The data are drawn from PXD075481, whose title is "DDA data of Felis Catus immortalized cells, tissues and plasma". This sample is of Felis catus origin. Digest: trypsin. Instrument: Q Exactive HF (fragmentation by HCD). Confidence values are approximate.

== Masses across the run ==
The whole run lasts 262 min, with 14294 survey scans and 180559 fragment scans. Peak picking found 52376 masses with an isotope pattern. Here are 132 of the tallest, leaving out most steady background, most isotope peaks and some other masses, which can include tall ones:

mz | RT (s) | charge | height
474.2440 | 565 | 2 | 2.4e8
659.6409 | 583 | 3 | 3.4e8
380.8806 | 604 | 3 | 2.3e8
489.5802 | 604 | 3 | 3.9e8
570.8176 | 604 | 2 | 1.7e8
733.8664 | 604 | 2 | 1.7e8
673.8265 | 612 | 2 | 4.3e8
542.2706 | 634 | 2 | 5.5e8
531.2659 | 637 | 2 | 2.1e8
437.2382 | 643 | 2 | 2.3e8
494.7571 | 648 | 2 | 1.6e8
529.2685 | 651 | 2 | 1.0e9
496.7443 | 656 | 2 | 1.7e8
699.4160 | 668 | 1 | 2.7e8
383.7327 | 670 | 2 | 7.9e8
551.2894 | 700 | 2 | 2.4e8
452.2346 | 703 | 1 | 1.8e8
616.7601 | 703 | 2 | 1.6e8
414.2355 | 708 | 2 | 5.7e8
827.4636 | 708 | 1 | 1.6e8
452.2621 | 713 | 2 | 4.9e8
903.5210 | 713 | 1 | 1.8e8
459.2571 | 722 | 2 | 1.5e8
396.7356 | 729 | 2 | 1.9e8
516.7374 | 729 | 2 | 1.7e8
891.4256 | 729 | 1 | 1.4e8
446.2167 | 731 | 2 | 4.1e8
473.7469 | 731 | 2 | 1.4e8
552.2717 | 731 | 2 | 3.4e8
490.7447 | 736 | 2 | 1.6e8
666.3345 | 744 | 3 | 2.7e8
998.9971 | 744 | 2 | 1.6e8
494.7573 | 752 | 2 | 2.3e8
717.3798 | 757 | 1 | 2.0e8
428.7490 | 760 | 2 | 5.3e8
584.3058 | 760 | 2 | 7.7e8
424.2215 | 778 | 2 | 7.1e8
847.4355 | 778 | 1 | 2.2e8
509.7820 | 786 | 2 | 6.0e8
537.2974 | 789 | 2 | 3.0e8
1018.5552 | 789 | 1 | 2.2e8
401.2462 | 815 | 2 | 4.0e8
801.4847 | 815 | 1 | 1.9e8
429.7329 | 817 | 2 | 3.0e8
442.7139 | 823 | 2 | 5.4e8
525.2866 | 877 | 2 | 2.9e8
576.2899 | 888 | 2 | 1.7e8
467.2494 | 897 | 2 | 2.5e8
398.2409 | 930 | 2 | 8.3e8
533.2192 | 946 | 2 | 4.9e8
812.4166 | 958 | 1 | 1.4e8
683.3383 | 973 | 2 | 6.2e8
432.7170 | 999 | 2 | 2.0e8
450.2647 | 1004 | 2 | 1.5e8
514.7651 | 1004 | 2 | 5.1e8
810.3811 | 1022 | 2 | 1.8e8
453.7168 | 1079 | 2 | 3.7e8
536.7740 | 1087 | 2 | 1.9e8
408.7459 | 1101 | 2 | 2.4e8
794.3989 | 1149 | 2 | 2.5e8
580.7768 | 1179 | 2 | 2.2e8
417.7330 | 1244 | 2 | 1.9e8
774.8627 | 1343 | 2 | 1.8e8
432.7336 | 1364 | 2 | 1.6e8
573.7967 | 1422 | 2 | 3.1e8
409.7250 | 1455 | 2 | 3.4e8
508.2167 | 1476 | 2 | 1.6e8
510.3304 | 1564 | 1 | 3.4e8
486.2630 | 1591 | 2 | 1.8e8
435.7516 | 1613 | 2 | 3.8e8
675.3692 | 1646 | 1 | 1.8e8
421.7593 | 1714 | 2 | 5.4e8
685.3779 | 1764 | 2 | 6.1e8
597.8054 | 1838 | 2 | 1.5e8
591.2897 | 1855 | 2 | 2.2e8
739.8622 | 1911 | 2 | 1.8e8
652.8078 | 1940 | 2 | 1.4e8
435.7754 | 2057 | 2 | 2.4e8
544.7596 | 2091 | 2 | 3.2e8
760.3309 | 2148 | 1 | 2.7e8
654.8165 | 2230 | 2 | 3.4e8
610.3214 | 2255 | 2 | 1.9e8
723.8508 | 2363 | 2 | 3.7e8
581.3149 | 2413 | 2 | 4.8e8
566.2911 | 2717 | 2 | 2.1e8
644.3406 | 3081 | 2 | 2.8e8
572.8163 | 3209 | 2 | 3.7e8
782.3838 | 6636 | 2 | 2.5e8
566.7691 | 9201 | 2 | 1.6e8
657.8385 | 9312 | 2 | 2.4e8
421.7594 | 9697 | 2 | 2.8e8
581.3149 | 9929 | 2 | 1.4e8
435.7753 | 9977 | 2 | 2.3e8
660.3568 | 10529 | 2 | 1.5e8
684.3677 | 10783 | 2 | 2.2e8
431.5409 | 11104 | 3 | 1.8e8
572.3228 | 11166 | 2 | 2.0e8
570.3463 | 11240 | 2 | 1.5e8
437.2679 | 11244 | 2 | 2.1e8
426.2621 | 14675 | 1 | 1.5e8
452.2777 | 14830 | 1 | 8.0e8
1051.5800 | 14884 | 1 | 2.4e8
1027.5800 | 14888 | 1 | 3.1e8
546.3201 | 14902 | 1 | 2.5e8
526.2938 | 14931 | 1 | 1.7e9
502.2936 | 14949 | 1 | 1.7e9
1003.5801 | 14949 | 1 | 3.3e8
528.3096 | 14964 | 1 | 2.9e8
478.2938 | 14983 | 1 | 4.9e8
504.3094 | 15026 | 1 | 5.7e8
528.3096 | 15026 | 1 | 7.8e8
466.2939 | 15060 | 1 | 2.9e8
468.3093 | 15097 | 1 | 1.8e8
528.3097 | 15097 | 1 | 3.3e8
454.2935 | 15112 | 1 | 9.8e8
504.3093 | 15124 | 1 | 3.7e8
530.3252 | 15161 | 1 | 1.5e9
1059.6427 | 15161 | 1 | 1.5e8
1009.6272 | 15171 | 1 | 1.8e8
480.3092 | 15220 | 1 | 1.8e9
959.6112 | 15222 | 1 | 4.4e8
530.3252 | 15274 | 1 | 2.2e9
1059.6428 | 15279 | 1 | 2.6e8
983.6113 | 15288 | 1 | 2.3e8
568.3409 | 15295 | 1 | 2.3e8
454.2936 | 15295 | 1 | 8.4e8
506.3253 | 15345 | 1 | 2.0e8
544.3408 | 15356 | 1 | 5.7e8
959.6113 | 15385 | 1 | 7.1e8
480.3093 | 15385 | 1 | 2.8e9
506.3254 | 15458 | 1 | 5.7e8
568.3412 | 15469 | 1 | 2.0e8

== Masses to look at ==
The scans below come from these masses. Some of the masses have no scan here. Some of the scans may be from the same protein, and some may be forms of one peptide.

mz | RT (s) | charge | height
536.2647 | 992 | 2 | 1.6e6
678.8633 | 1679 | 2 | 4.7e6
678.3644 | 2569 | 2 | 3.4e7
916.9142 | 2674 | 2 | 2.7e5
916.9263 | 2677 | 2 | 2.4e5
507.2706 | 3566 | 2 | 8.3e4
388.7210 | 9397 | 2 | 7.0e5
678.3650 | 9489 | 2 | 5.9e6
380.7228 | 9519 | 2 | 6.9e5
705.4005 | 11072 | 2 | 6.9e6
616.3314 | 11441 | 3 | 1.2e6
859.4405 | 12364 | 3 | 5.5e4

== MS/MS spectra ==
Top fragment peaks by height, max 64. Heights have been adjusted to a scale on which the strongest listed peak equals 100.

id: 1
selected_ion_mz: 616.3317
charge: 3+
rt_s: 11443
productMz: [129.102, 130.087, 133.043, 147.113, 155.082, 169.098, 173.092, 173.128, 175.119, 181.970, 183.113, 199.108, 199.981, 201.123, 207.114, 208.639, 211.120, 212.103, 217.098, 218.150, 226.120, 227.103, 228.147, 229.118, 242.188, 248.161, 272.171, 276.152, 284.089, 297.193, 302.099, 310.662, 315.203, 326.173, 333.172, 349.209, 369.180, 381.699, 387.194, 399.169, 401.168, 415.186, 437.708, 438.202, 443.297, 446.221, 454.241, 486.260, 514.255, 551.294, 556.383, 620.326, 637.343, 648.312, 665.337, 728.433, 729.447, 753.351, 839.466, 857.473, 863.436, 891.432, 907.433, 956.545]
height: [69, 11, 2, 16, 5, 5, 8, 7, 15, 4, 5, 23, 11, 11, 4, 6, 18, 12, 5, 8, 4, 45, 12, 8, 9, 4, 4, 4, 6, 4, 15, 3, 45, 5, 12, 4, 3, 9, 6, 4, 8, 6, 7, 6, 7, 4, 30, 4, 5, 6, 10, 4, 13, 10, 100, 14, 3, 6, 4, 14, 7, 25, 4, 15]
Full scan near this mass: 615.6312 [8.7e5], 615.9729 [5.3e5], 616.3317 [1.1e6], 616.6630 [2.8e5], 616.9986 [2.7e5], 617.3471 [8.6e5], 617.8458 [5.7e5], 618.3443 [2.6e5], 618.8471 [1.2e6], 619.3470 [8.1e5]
Best match: ARPEPNPEVEGDLKPAK
Confidence: 99%
From: NADH dehydrogenase [ubiquinone] 1 alpha subcomplex subunit 8 (NDUFA8, A0ABI7XNX2)
Fragment ions: 665.337 = b6, 129.102 = y1-H2O, 315.203 = y3, 227.103 = internal PE, 454.241 = b4, 891.432 = b8, 199.108 = internal PE-CO, 211.120 = b2-NH3, 147.113 = y1, 302.099 = internal EGD, 956.545 = y9, 857.473 = y8, 728.433 = y7, 637.343 = a6, 228.147 = b2, 212.103 = internal PN, 333.172 = b6^2, 130.087 = y1-NH3, 201.123 = y2-NH3, 648.312 = b6-NH3, 556.383 = y5, 242.188 = internal LK, 381.699 = b7^2, 218.150 = y2, 401.168 = internal VEGD, 229.118 = internal EV, 437.708 = b8-NH3^2, 443.297 = y4, 863.436 = a8, 438.202 = internal PEPN, 415.186 = internal EVEG, 551.294 = b5, 284.089 = internal EGD-H2O, 326.173 = internal PEV, 169.098 = internal PA, 276.152 = b5^2, 446.221 = b8^2, 297.193 = y3-H2O, 839.466 = y8-H2O

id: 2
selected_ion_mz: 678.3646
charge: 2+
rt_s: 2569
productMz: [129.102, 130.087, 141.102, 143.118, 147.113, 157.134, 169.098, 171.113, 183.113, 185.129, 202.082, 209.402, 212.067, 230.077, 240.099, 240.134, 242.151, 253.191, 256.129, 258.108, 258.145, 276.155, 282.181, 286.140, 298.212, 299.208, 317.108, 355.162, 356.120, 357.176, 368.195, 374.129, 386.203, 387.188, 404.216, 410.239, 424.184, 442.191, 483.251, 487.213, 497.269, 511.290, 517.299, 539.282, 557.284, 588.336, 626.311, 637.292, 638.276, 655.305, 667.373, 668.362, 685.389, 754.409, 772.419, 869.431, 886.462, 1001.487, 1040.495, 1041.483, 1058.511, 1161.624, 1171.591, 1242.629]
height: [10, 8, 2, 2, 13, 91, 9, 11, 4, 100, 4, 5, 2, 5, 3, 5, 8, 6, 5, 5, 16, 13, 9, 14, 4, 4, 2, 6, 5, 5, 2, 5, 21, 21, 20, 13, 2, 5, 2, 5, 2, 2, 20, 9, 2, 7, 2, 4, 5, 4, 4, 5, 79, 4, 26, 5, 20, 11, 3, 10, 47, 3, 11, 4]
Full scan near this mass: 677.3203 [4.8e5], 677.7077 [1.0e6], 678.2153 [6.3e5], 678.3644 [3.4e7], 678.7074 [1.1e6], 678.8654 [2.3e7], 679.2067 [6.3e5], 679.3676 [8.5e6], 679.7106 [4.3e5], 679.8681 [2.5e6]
Best match: LALGDNSPALQEK
Confidence: 99%
From: Aspartate aminotransferase (GOT1, A0ABI7YEG4)
Fragment ions: 185.129 = b2, 157.134 = a2, 685.389 = y6, 1058.511 = y10, 772.419 = y7, 386.203 = y3-H2O, 387.188 = y3-NH3, 404.216 = y3, 517.299 = y4, 886.462 = y8, 258.145 = y2-H2O, 286.140 = internal LGD, 410.239 = internal PALQ, 276.155 = y2, 147.113 = y1, 1001.487 = y9, 1171.591 = y11, 171.113 = internal LG, 1041.483 = y10-NH3, 129.102 = y1-H2O, 282.181 = internal PAL, 539.282 = internal PALQE, 169.098 = internal PA, 130.087 = y1-NH3, 242.151 = internal LQ, 588.336 = y5, 230.077 = internal DN, 357.176 = internal ALGD, 258.108 = internal QE, 668.362 = y6-NH3, 256.129 = internal SPA, 374.129 = internal GDNS, 869.431 = y8-NH3, 202.082 = internal NS, 667.373 = y6-H2O, 754.409 = y7-H2O, 298.212 = b3, 1242.629 = y12, 1040.495 = y10-H2O, 240.099 = internal QE-H2O, 317.108 = internal DNS, 141.102 = internal PA-CO, 143.118 = internal LG-CO

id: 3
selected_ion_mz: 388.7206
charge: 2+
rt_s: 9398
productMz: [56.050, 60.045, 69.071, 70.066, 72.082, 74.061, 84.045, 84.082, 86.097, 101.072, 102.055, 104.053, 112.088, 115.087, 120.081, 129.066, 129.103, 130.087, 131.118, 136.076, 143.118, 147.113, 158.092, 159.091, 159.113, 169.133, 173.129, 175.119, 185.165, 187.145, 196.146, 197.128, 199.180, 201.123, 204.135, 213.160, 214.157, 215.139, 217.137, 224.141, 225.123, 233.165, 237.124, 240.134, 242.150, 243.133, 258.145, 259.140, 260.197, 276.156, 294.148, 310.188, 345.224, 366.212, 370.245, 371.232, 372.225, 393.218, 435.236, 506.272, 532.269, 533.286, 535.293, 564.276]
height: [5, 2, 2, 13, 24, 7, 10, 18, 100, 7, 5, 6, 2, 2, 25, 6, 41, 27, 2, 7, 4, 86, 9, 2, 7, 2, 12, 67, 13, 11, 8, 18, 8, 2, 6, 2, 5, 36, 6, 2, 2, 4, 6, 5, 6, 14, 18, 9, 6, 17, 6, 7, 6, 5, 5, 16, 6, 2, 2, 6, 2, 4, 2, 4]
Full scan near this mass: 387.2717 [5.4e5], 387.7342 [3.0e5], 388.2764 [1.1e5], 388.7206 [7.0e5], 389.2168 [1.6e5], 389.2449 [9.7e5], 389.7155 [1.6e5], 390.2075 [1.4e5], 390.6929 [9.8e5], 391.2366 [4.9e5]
Best match: QIAAVM[Oxidation]K
Confidence: 95%
From: Aspartate aminotransferase (GOT1, A0ABI7YEG4)
Fragment ions: 86.097 = Imm-L/I, 147.113 = y1, 129.103 = y1-H2O, 130.087 = y1-NH3, 72.082 = Imm-V, 84.082 = Imm-K-NH3, 84.045 = Imm-Q-NH3, 101.072 = a1, 242.150 = b2, 104.053 = Imm-M, 294.148 = y2, 214.157 = a2, 366.212 = b4-H2O, 393.218 = y3, 225.123 = b2-NH3, 224.141 = b2-H2O, 535.293 = y5

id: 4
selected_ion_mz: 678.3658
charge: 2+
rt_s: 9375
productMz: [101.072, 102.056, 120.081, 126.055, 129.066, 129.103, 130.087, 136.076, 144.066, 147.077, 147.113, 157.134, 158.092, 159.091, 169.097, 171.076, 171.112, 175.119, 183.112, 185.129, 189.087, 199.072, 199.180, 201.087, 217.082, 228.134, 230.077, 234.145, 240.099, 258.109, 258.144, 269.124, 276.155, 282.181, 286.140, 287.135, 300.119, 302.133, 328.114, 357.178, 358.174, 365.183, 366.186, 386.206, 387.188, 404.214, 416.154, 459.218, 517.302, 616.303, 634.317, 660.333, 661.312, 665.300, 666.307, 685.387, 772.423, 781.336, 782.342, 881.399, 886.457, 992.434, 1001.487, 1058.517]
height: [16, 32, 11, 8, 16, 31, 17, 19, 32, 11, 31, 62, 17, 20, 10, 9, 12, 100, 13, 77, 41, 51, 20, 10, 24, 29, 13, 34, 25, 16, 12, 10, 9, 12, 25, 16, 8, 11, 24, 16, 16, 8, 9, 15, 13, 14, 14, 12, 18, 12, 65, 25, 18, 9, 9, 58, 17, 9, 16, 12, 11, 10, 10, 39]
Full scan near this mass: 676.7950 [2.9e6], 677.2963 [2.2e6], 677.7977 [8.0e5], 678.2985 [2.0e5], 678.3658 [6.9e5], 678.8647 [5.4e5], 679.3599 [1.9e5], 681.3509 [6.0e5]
Same precursor as scan 2, but 113 min later. The peaks in common include that scan's y2, y3, y4, y6, y7, y8, y9 and y10.
Best match: LALGDNSPALQEK
Confidence: 99%
From: Aspartate aminotransferase (GOT1, A0ABI7YEG4)
Fragment ions: 185.129 = b2, 157.134 = a2, 685.387 = y6, 1058.517 = y10, 102.056 = Imm-E, 147.113 = y1, 129.103 = y1-H2O, 286.140 = internal LGD, 517.302 = y4, 772.423 = y7, 130.087 = y1-NH3, 357.178 = internal ALGD, 101.072 = Imm-Q, 386.206 = y3-H2O, 404.214 = y3, 387.188 = y3-NH3, 282.181 = internal PAL, 258.144 = y2-H2O, 886.457 = y8, 1001.487 = y9, 276.155 = y2

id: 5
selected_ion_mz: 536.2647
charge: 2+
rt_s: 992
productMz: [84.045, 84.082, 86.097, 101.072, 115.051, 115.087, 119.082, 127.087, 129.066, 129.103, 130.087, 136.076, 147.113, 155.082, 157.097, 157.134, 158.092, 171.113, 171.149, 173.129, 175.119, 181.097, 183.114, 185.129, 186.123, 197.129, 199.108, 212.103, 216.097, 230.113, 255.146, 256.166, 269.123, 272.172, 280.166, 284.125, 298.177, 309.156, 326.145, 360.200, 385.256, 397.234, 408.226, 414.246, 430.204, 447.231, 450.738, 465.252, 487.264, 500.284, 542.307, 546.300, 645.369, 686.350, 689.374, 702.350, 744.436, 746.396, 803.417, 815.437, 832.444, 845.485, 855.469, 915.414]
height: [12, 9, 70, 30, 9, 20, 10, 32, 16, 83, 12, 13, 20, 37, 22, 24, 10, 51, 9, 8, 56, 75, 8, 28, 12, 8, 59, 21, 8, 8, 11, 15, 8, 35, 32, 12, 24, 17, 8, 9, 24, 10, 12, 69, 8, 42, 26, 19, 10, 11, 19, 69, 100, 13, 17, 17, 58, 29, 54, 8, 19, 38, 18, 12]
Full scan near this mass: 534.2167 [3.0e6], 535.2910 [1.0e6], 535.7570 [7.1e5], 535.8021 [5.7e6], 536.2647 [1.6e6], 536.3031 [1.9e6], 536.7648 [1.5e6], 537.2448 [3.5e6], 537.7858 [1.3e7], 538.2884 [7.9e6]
Best match: GGGPGGFQPAAR
Confidence: 90%
From: Purine rich element binding protein B (PURB, A0ABI7XAG7)
Fragment ions: 414.246 = y4, 175.119 = y1, 803.417 = y8, 101.072 = Imm-Q, 746.396 = y7, 450.738 = y9^2, 542.307 = y5, 689.374 = y6, 84.045 = Imm-Q-NH3, 158.092 = y1-NH3, 115.051 = b2, 269.123 = b4, 326.145 = b5
Likely interfering peptide: GAPTVVVSQGR, charge 2, m/z 535.80; its peaks: 129.066 = b2, 360.200 = y3, 447.231 = y4, 546.300 = y5, 645.369 = y6, 744.436 = y7, 845.485 = y8

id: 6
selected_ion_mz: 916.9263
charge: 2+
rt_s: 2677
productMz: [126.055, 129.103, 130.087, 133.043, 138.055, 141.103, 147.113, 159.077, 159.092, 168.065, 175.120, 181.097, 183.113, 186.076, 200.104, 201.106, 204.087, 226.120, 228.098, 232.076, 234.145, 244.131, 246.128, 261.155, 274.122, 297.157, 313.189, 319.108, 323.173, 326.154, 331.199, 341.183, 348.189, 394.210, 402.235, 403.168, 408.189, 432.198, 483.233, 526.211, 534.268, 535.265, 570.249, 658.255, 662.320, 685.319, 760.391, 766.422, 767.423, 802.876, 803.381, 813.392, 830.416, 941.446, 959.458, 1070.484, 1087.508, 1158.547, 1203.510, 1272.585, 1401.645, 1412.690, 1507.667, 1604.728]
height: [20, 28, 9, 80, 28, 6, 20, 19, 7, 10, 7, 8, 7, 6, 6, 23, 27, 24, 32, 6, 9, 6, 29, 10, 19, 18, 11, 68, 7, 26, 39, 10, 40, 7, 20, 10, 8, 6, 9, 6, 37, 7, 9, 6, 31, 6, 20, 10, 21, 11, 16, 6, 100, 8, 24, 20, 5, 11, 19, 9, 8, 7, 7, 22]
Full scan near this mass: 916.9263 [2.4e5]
Best match: SAC[Carbamidomethyl]LENAQEPAGAWSNK
Confidence: 99%
From: Vigilin (HDLBP, A0ABI7XHM9)
Fragment ions: 830.416 = y8, 133.043 = Imm-C(cam), 319.108 = b3, 348.189 = y3, 534.268 = y4, 662.320 = y6, 129.103 = y1-H2O, 226.120 = internal PAG, 959.458 = y9, 1070.484 = y10-NH3, 147.113 = y1, 159.077 = b2, 297.157 = internal PAGA, 1158.547 = y11, 403.168 = internal C[Carbamidomethyl]LE, 261.155 = y2, 483.233 = internal PAGAW, 130.087 = y1-NH3, 1272.585 = y12, 941.446 = y9-H2O, 1401.645 = y13, 159.092 = Imm-W, 535.265 = y10-H2O^2, 432.198 = b4, 813.392 = y8-NH3, 200.104 = internal AGA, 244.131 = y2-NH3, 658.255 = b6-NH3, 1087.508 = y10

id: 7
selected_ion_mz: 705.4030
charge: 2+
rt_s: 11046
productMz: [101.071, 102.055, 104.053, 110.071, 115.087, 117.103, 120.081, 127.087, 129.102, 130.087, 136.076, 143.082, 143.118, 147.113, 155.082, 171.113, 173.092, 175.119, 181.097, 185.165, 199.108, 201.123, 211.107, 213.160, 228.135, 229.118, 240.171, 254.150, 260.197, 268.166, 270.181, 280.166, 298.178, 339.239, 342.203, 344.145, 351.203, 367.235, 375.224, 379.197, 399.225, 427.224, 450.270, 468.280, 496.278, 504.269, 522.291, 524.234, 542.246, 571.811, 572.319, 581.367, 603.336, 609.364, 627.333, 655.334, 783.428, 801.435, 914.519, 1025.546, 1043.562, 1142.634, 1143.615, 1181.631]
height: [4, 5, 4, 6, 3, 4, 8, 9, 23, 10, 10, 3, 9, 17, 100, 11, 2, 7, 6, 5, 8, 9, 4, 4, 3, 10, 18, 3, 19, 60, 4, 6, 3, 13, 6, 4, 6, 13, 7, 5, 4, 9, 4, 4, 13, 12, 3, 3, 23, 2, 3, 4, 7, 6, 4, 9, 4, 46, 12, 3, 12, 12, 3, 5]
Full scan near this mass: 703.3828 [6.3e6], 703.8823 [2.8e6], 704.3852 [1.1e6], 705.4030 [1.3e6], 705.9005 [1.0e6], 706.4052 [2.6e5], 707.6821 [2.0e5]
Best match: PGIVELPTVEDLK
Confidence: 99%
From: NADH dehydrogenase [ubiquinone] 1 alpha subcomplex subunit 8 (NDUFA8, A0ABI7XNX2)
Fragment ions: 155.082 = b2, 268.166 = b3, 801.435 = y7, 129.102 = y1-H2O, 542.246 = internal PTVED, 260.197 = y2, 240.171 = a3, 147.113 = y1, 339.239 = a4, 496.278 = b5, 367.235 = b4, 1142.634 = y10, 914.519 = y8, 1043.562 = y9, 504.269 = y4, 171.113 = internal GI, 130.087 = y1-NH3, 229.118 = internal VE, 127.087 = a2, 201.123 = internal TV, 655.334 = internal PTVEDL, 143.118 = internal GI-CO, 199.108 = internal PT, 375.224 = y3, 603.336 = y5, 609.364 = b6, 280.166 = internal PTV-H2O, 342.203 = internal IVE, 181.097 = internal PT-H2O, 102.055 = Imm-E, 185.165 = internal IV-CO, 468.280 = a5, 783.428 = y7-H2O, 399.225 = internal GIVE, 344.145 = internal VED, 213.160 = internal IV, 581.367 = a6, 211.107 = internal VE-H2O, 270.181 = internal GIV, 1025.546 = y9-H2O, 298.178 = internal PTV

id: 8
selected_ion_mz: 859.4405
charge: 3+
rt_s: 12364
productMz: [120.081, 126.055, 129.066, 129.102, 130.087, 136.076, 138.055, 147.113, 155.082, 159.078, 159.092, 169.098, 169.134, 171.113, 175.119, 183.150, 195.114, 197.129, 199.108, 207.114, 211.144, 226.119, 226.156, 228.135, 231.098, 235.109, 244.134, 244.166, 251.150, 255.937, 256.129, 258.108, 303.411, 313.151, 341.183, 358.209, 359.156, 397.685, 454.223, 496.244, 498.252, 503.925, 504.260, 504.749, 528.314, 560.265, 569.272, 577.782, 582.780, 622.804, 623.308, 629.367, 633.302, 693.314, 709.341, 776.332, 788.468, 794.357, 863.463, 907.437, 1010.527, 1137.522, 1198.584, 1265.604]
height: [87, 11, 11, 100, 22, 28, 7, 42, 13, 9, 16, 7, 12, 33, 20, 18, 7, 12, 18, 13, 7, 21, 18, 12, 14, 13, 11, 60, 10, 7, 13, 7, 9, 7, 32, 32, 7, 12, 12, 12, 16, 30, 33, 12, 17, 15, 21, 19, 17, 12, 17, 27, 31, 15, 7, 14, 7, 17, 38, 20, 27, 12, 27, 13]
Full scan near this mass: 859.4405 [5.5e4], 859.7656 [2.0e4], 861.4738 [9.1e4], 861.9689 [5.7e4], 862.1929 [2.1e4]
Best match: TPGTWNHITEQIGMFSFTGLNPK
Confidence: 90%
From: Aspartate aminotransferase (GOT1, A0ABI7YEG4)
Fragment ions: 129.102 = y1-H2O, 120.081 = Imm-F, 244.166 = y2, 147.113 = y1, 863.463 = y8, 171.113 = a2, 358.209 = y3, 341.183 = y3-NH3, 633.302 = b11^2, 629.367 = y6, 1198.584 = y11, 1010.527 = y9, 130.087 = y1-NH3, 569.272 = b10^2, 907.437 = b8, 226.156 = y2-H2O, 199.108 = b2, 528.314 = y5, 794.357 = b7, 159.092 = Imm-W, 693.314 = internal PGTWNH, 560.265 = b10-H2O^2, 776.332 = b7-H2O, 231.098 = internal TE, 155.082 = internal PG, 256.129 = b3, 235.109 = internal FS, 207.114 = internal FS-CO, 1265.604 = b11, 496.244 = b9-NH3^2, 454.223 = b8^2, 397.685 = b7^2, 504.749 = b9^2, 228.135 = a3, 1137.522 = b10, 251.150 = internal HI, 159.078 = internal GT, 709.341 = b13-H2O^2, 258.108 = internal EQ, 359.156 = internal TEQ

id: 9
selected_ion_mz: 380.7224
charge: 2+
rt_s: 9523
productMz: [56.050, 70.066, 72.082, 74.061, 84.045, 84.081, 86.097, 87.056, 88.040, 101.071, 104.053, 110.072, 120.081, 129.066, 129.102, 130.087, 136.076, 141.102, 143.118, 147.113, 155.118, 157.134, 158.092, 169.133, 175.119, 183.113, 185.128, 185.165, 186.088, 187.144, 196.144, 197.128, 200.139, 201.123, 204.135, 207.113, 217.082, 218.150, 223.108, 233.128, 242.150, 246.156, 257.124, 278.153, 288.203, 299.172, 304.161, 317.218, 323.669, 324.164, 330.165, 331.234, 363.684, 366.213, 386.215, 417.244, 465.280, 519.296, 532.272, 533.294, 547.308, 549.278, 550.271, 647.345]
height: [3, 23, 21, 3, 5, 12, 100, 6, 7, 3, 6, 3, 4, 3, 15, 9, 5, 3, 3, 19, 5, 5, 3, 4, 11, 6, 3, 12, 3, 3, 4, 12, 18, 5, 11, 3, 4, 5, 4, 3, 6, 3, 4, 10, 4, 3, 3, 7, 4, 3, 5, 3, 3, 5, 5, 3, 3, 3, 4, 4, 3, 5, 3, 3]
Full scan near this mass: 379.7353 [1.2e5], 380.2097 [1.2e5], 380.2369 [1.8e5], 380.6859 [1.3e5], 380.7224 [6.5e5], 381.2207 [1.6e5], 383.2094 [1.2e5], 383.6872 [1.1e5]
Compared with scan 3, this peptide measures about 16.00 Da lighter. Shared peaks include scan 3's b2 and y1. Shifted by that mass: that scan's y2 to 278.153, y5 to 519.296.
Best match: QIAAVMK
Confidence: 75%
From: Aspartate aminotransferase (GOT1, A0ABI7YEG4), if the peptide is right
Fragment ions: 86.097 = Imm-L/I, 72.082 = Imm-V, 147.113 = y1, 129.102 = y1-H2O, 84.081 = Imm-K-NH3, 278.153 = y2, 130.087 = y1-NH3, 104.053 = Imm-M, 242.150 = b2, 84.045 = Imm-Q-NH3, 366.213 = b4-H2O, 519.296 = y5, 101.071 = a1, 465.280 = b5-H2O

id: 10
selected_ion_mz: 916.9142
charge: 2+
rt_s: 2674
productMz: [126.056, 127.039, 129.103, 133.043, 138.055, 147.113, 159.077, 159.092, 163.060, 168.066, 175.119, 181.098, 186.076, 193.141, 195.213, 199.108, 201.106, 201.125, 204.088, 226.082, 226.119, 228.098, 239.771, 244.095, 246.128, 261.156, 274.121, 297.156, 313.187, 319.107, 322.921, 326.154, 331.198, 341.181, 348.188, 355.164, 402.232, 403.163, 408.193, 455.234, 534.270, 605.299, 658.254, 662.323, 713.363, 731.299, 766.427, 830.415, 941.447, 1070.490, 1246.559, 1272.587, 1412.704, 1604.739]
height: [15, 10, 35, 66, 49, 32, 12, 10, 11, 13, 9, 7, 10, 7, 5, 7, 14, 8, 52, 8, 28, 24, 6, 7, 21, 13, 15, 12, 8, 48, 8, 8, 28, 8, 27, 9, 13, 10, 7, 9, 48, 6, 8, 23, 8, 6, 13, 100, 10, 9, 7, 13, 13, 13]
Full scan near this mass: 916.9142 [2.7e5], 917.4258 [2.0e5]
The same precursor as scan 6 and at about the same time. Shared peaks include scan 6's b3, y1, y2, y3, y4, y6, y8 and y12.
Best match: SAC[Carbamidomethyl]LENAQEPAGAWSNK
Confidence: 99%
From: Vigilin (HDLBP, A0ABI7XHM9)
Fragment ions: 830.415 = y8, 133.043 = Imm-C(cam), 319.107 = b3, 534.270 = y4, 129.103 = y1-H2O, 147.113 = y1, 226.119 = internal PAG, 348.188 = y3, 662.323 = y6, 1272.587 = y12, 261.156 = y2, 297.156 = internal PAGA, 159.077 = b2, 159.092 = Imm-W, 403.163 = internal C[Carbamidomethyl]LE, 941.447 = y9-H2O, 1070.490 = y10-NH3, 355.164 = internal QEP, 658.254 = b6-NH3, 605.299 = y5

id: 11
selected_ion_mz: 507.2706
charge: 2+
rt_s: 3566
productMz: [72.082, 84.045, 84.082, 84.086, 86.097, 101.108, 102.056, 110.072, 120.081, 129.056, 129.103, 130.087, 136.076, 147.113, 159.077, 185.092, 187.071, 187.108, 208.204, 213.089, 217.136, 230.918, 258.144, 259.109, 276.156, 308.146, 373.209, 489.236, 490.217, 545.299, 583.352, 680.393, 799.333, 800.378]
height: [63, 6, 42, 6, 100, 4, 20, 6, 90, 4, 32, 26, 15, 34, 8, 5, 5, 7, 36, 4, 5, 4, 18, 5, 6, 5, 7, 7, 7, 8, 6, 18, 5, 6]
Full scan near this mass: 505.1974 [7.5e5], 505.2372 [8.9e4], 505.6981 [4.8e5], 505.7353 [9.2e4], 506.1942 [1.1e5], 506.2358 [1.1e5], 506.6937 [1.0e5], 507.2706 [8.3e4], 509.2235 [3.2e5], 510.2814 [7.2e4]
Best match: DAFPPLPEK
Confidence: 90%
From: Vigilin (HDLBP, A0ABI7XHM9)
Fragment ions: 86.097 = Imm-L/I, 120.081 = Imm-F, 84.082 = Imm-K-NH3, 147.113 = y1, 129.103 = y1-H2O, 130.087 = y1-NH3, 102.056 = Imm-E, 680.393 = y6, 258.144 = y2-H2O, 159.077 = a2, 373.209 = y3, 84.045 = Imm-E-H2O, 583.352 = y5, 276.156 = y2, 187.071 = b2, 101.108 = Imm-K

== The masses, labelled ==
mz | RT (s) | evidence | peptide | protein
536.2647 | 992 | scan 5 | GGGPGGFQPAAR | PURB
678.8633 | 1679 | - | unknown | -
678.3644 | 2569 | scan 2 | LALGDNSPALQEK | GOT1
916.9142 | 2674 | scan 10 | SAC[Carbamidomethyl]LENAQEPAGAWSNK | HDLBP
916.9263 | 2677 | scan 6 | SAC[Carbamidomethyl]LENAQEPAGAWSNK | HDLBP
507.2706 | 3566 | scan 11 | DAFPPLPEK | HDLBP
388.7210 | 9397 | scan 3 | QIAAVM[Oxidation]K | GOT1
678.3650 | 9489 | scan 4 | LALGDNSPALQEK | GOT1
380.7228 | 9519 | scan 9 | QIAAVMK (uncertain) | GOT1, if the peptide is right
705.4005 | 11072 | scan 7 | PGIVELPTVEDLK | NDUFA8
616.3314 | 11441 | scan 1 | ARPEPNPEVEGDLKPAK | NDUFA8
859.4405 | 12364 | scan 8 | TPGTWNHITEQIGMFSFTGLNPK | GOT1

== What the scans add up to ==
- Scans 1 and 7: 2 peptides of NADH dehydrogenase [ubiquinone] 1 alpha subcomplex subunit 8 (NDUFA8, A0ABI7XNX2). These scans cover residues 99-111 and 243-259 of its 291 residues.
- Scans 2, 3, 4 and 8: 3 peptides of Aspartate aminotransferase (GOT1, A0ABI7YEG4). These scans cover residues 87-99, 208-214 and 347-369 of its 413 residues. Scan 9 may belong here too.
- Scans 6, 10 and 11: 2 peptides of Vigilin (HDLBP, A0ABI7XHM9). These scans cover residues 42-67 of its 1268 residues.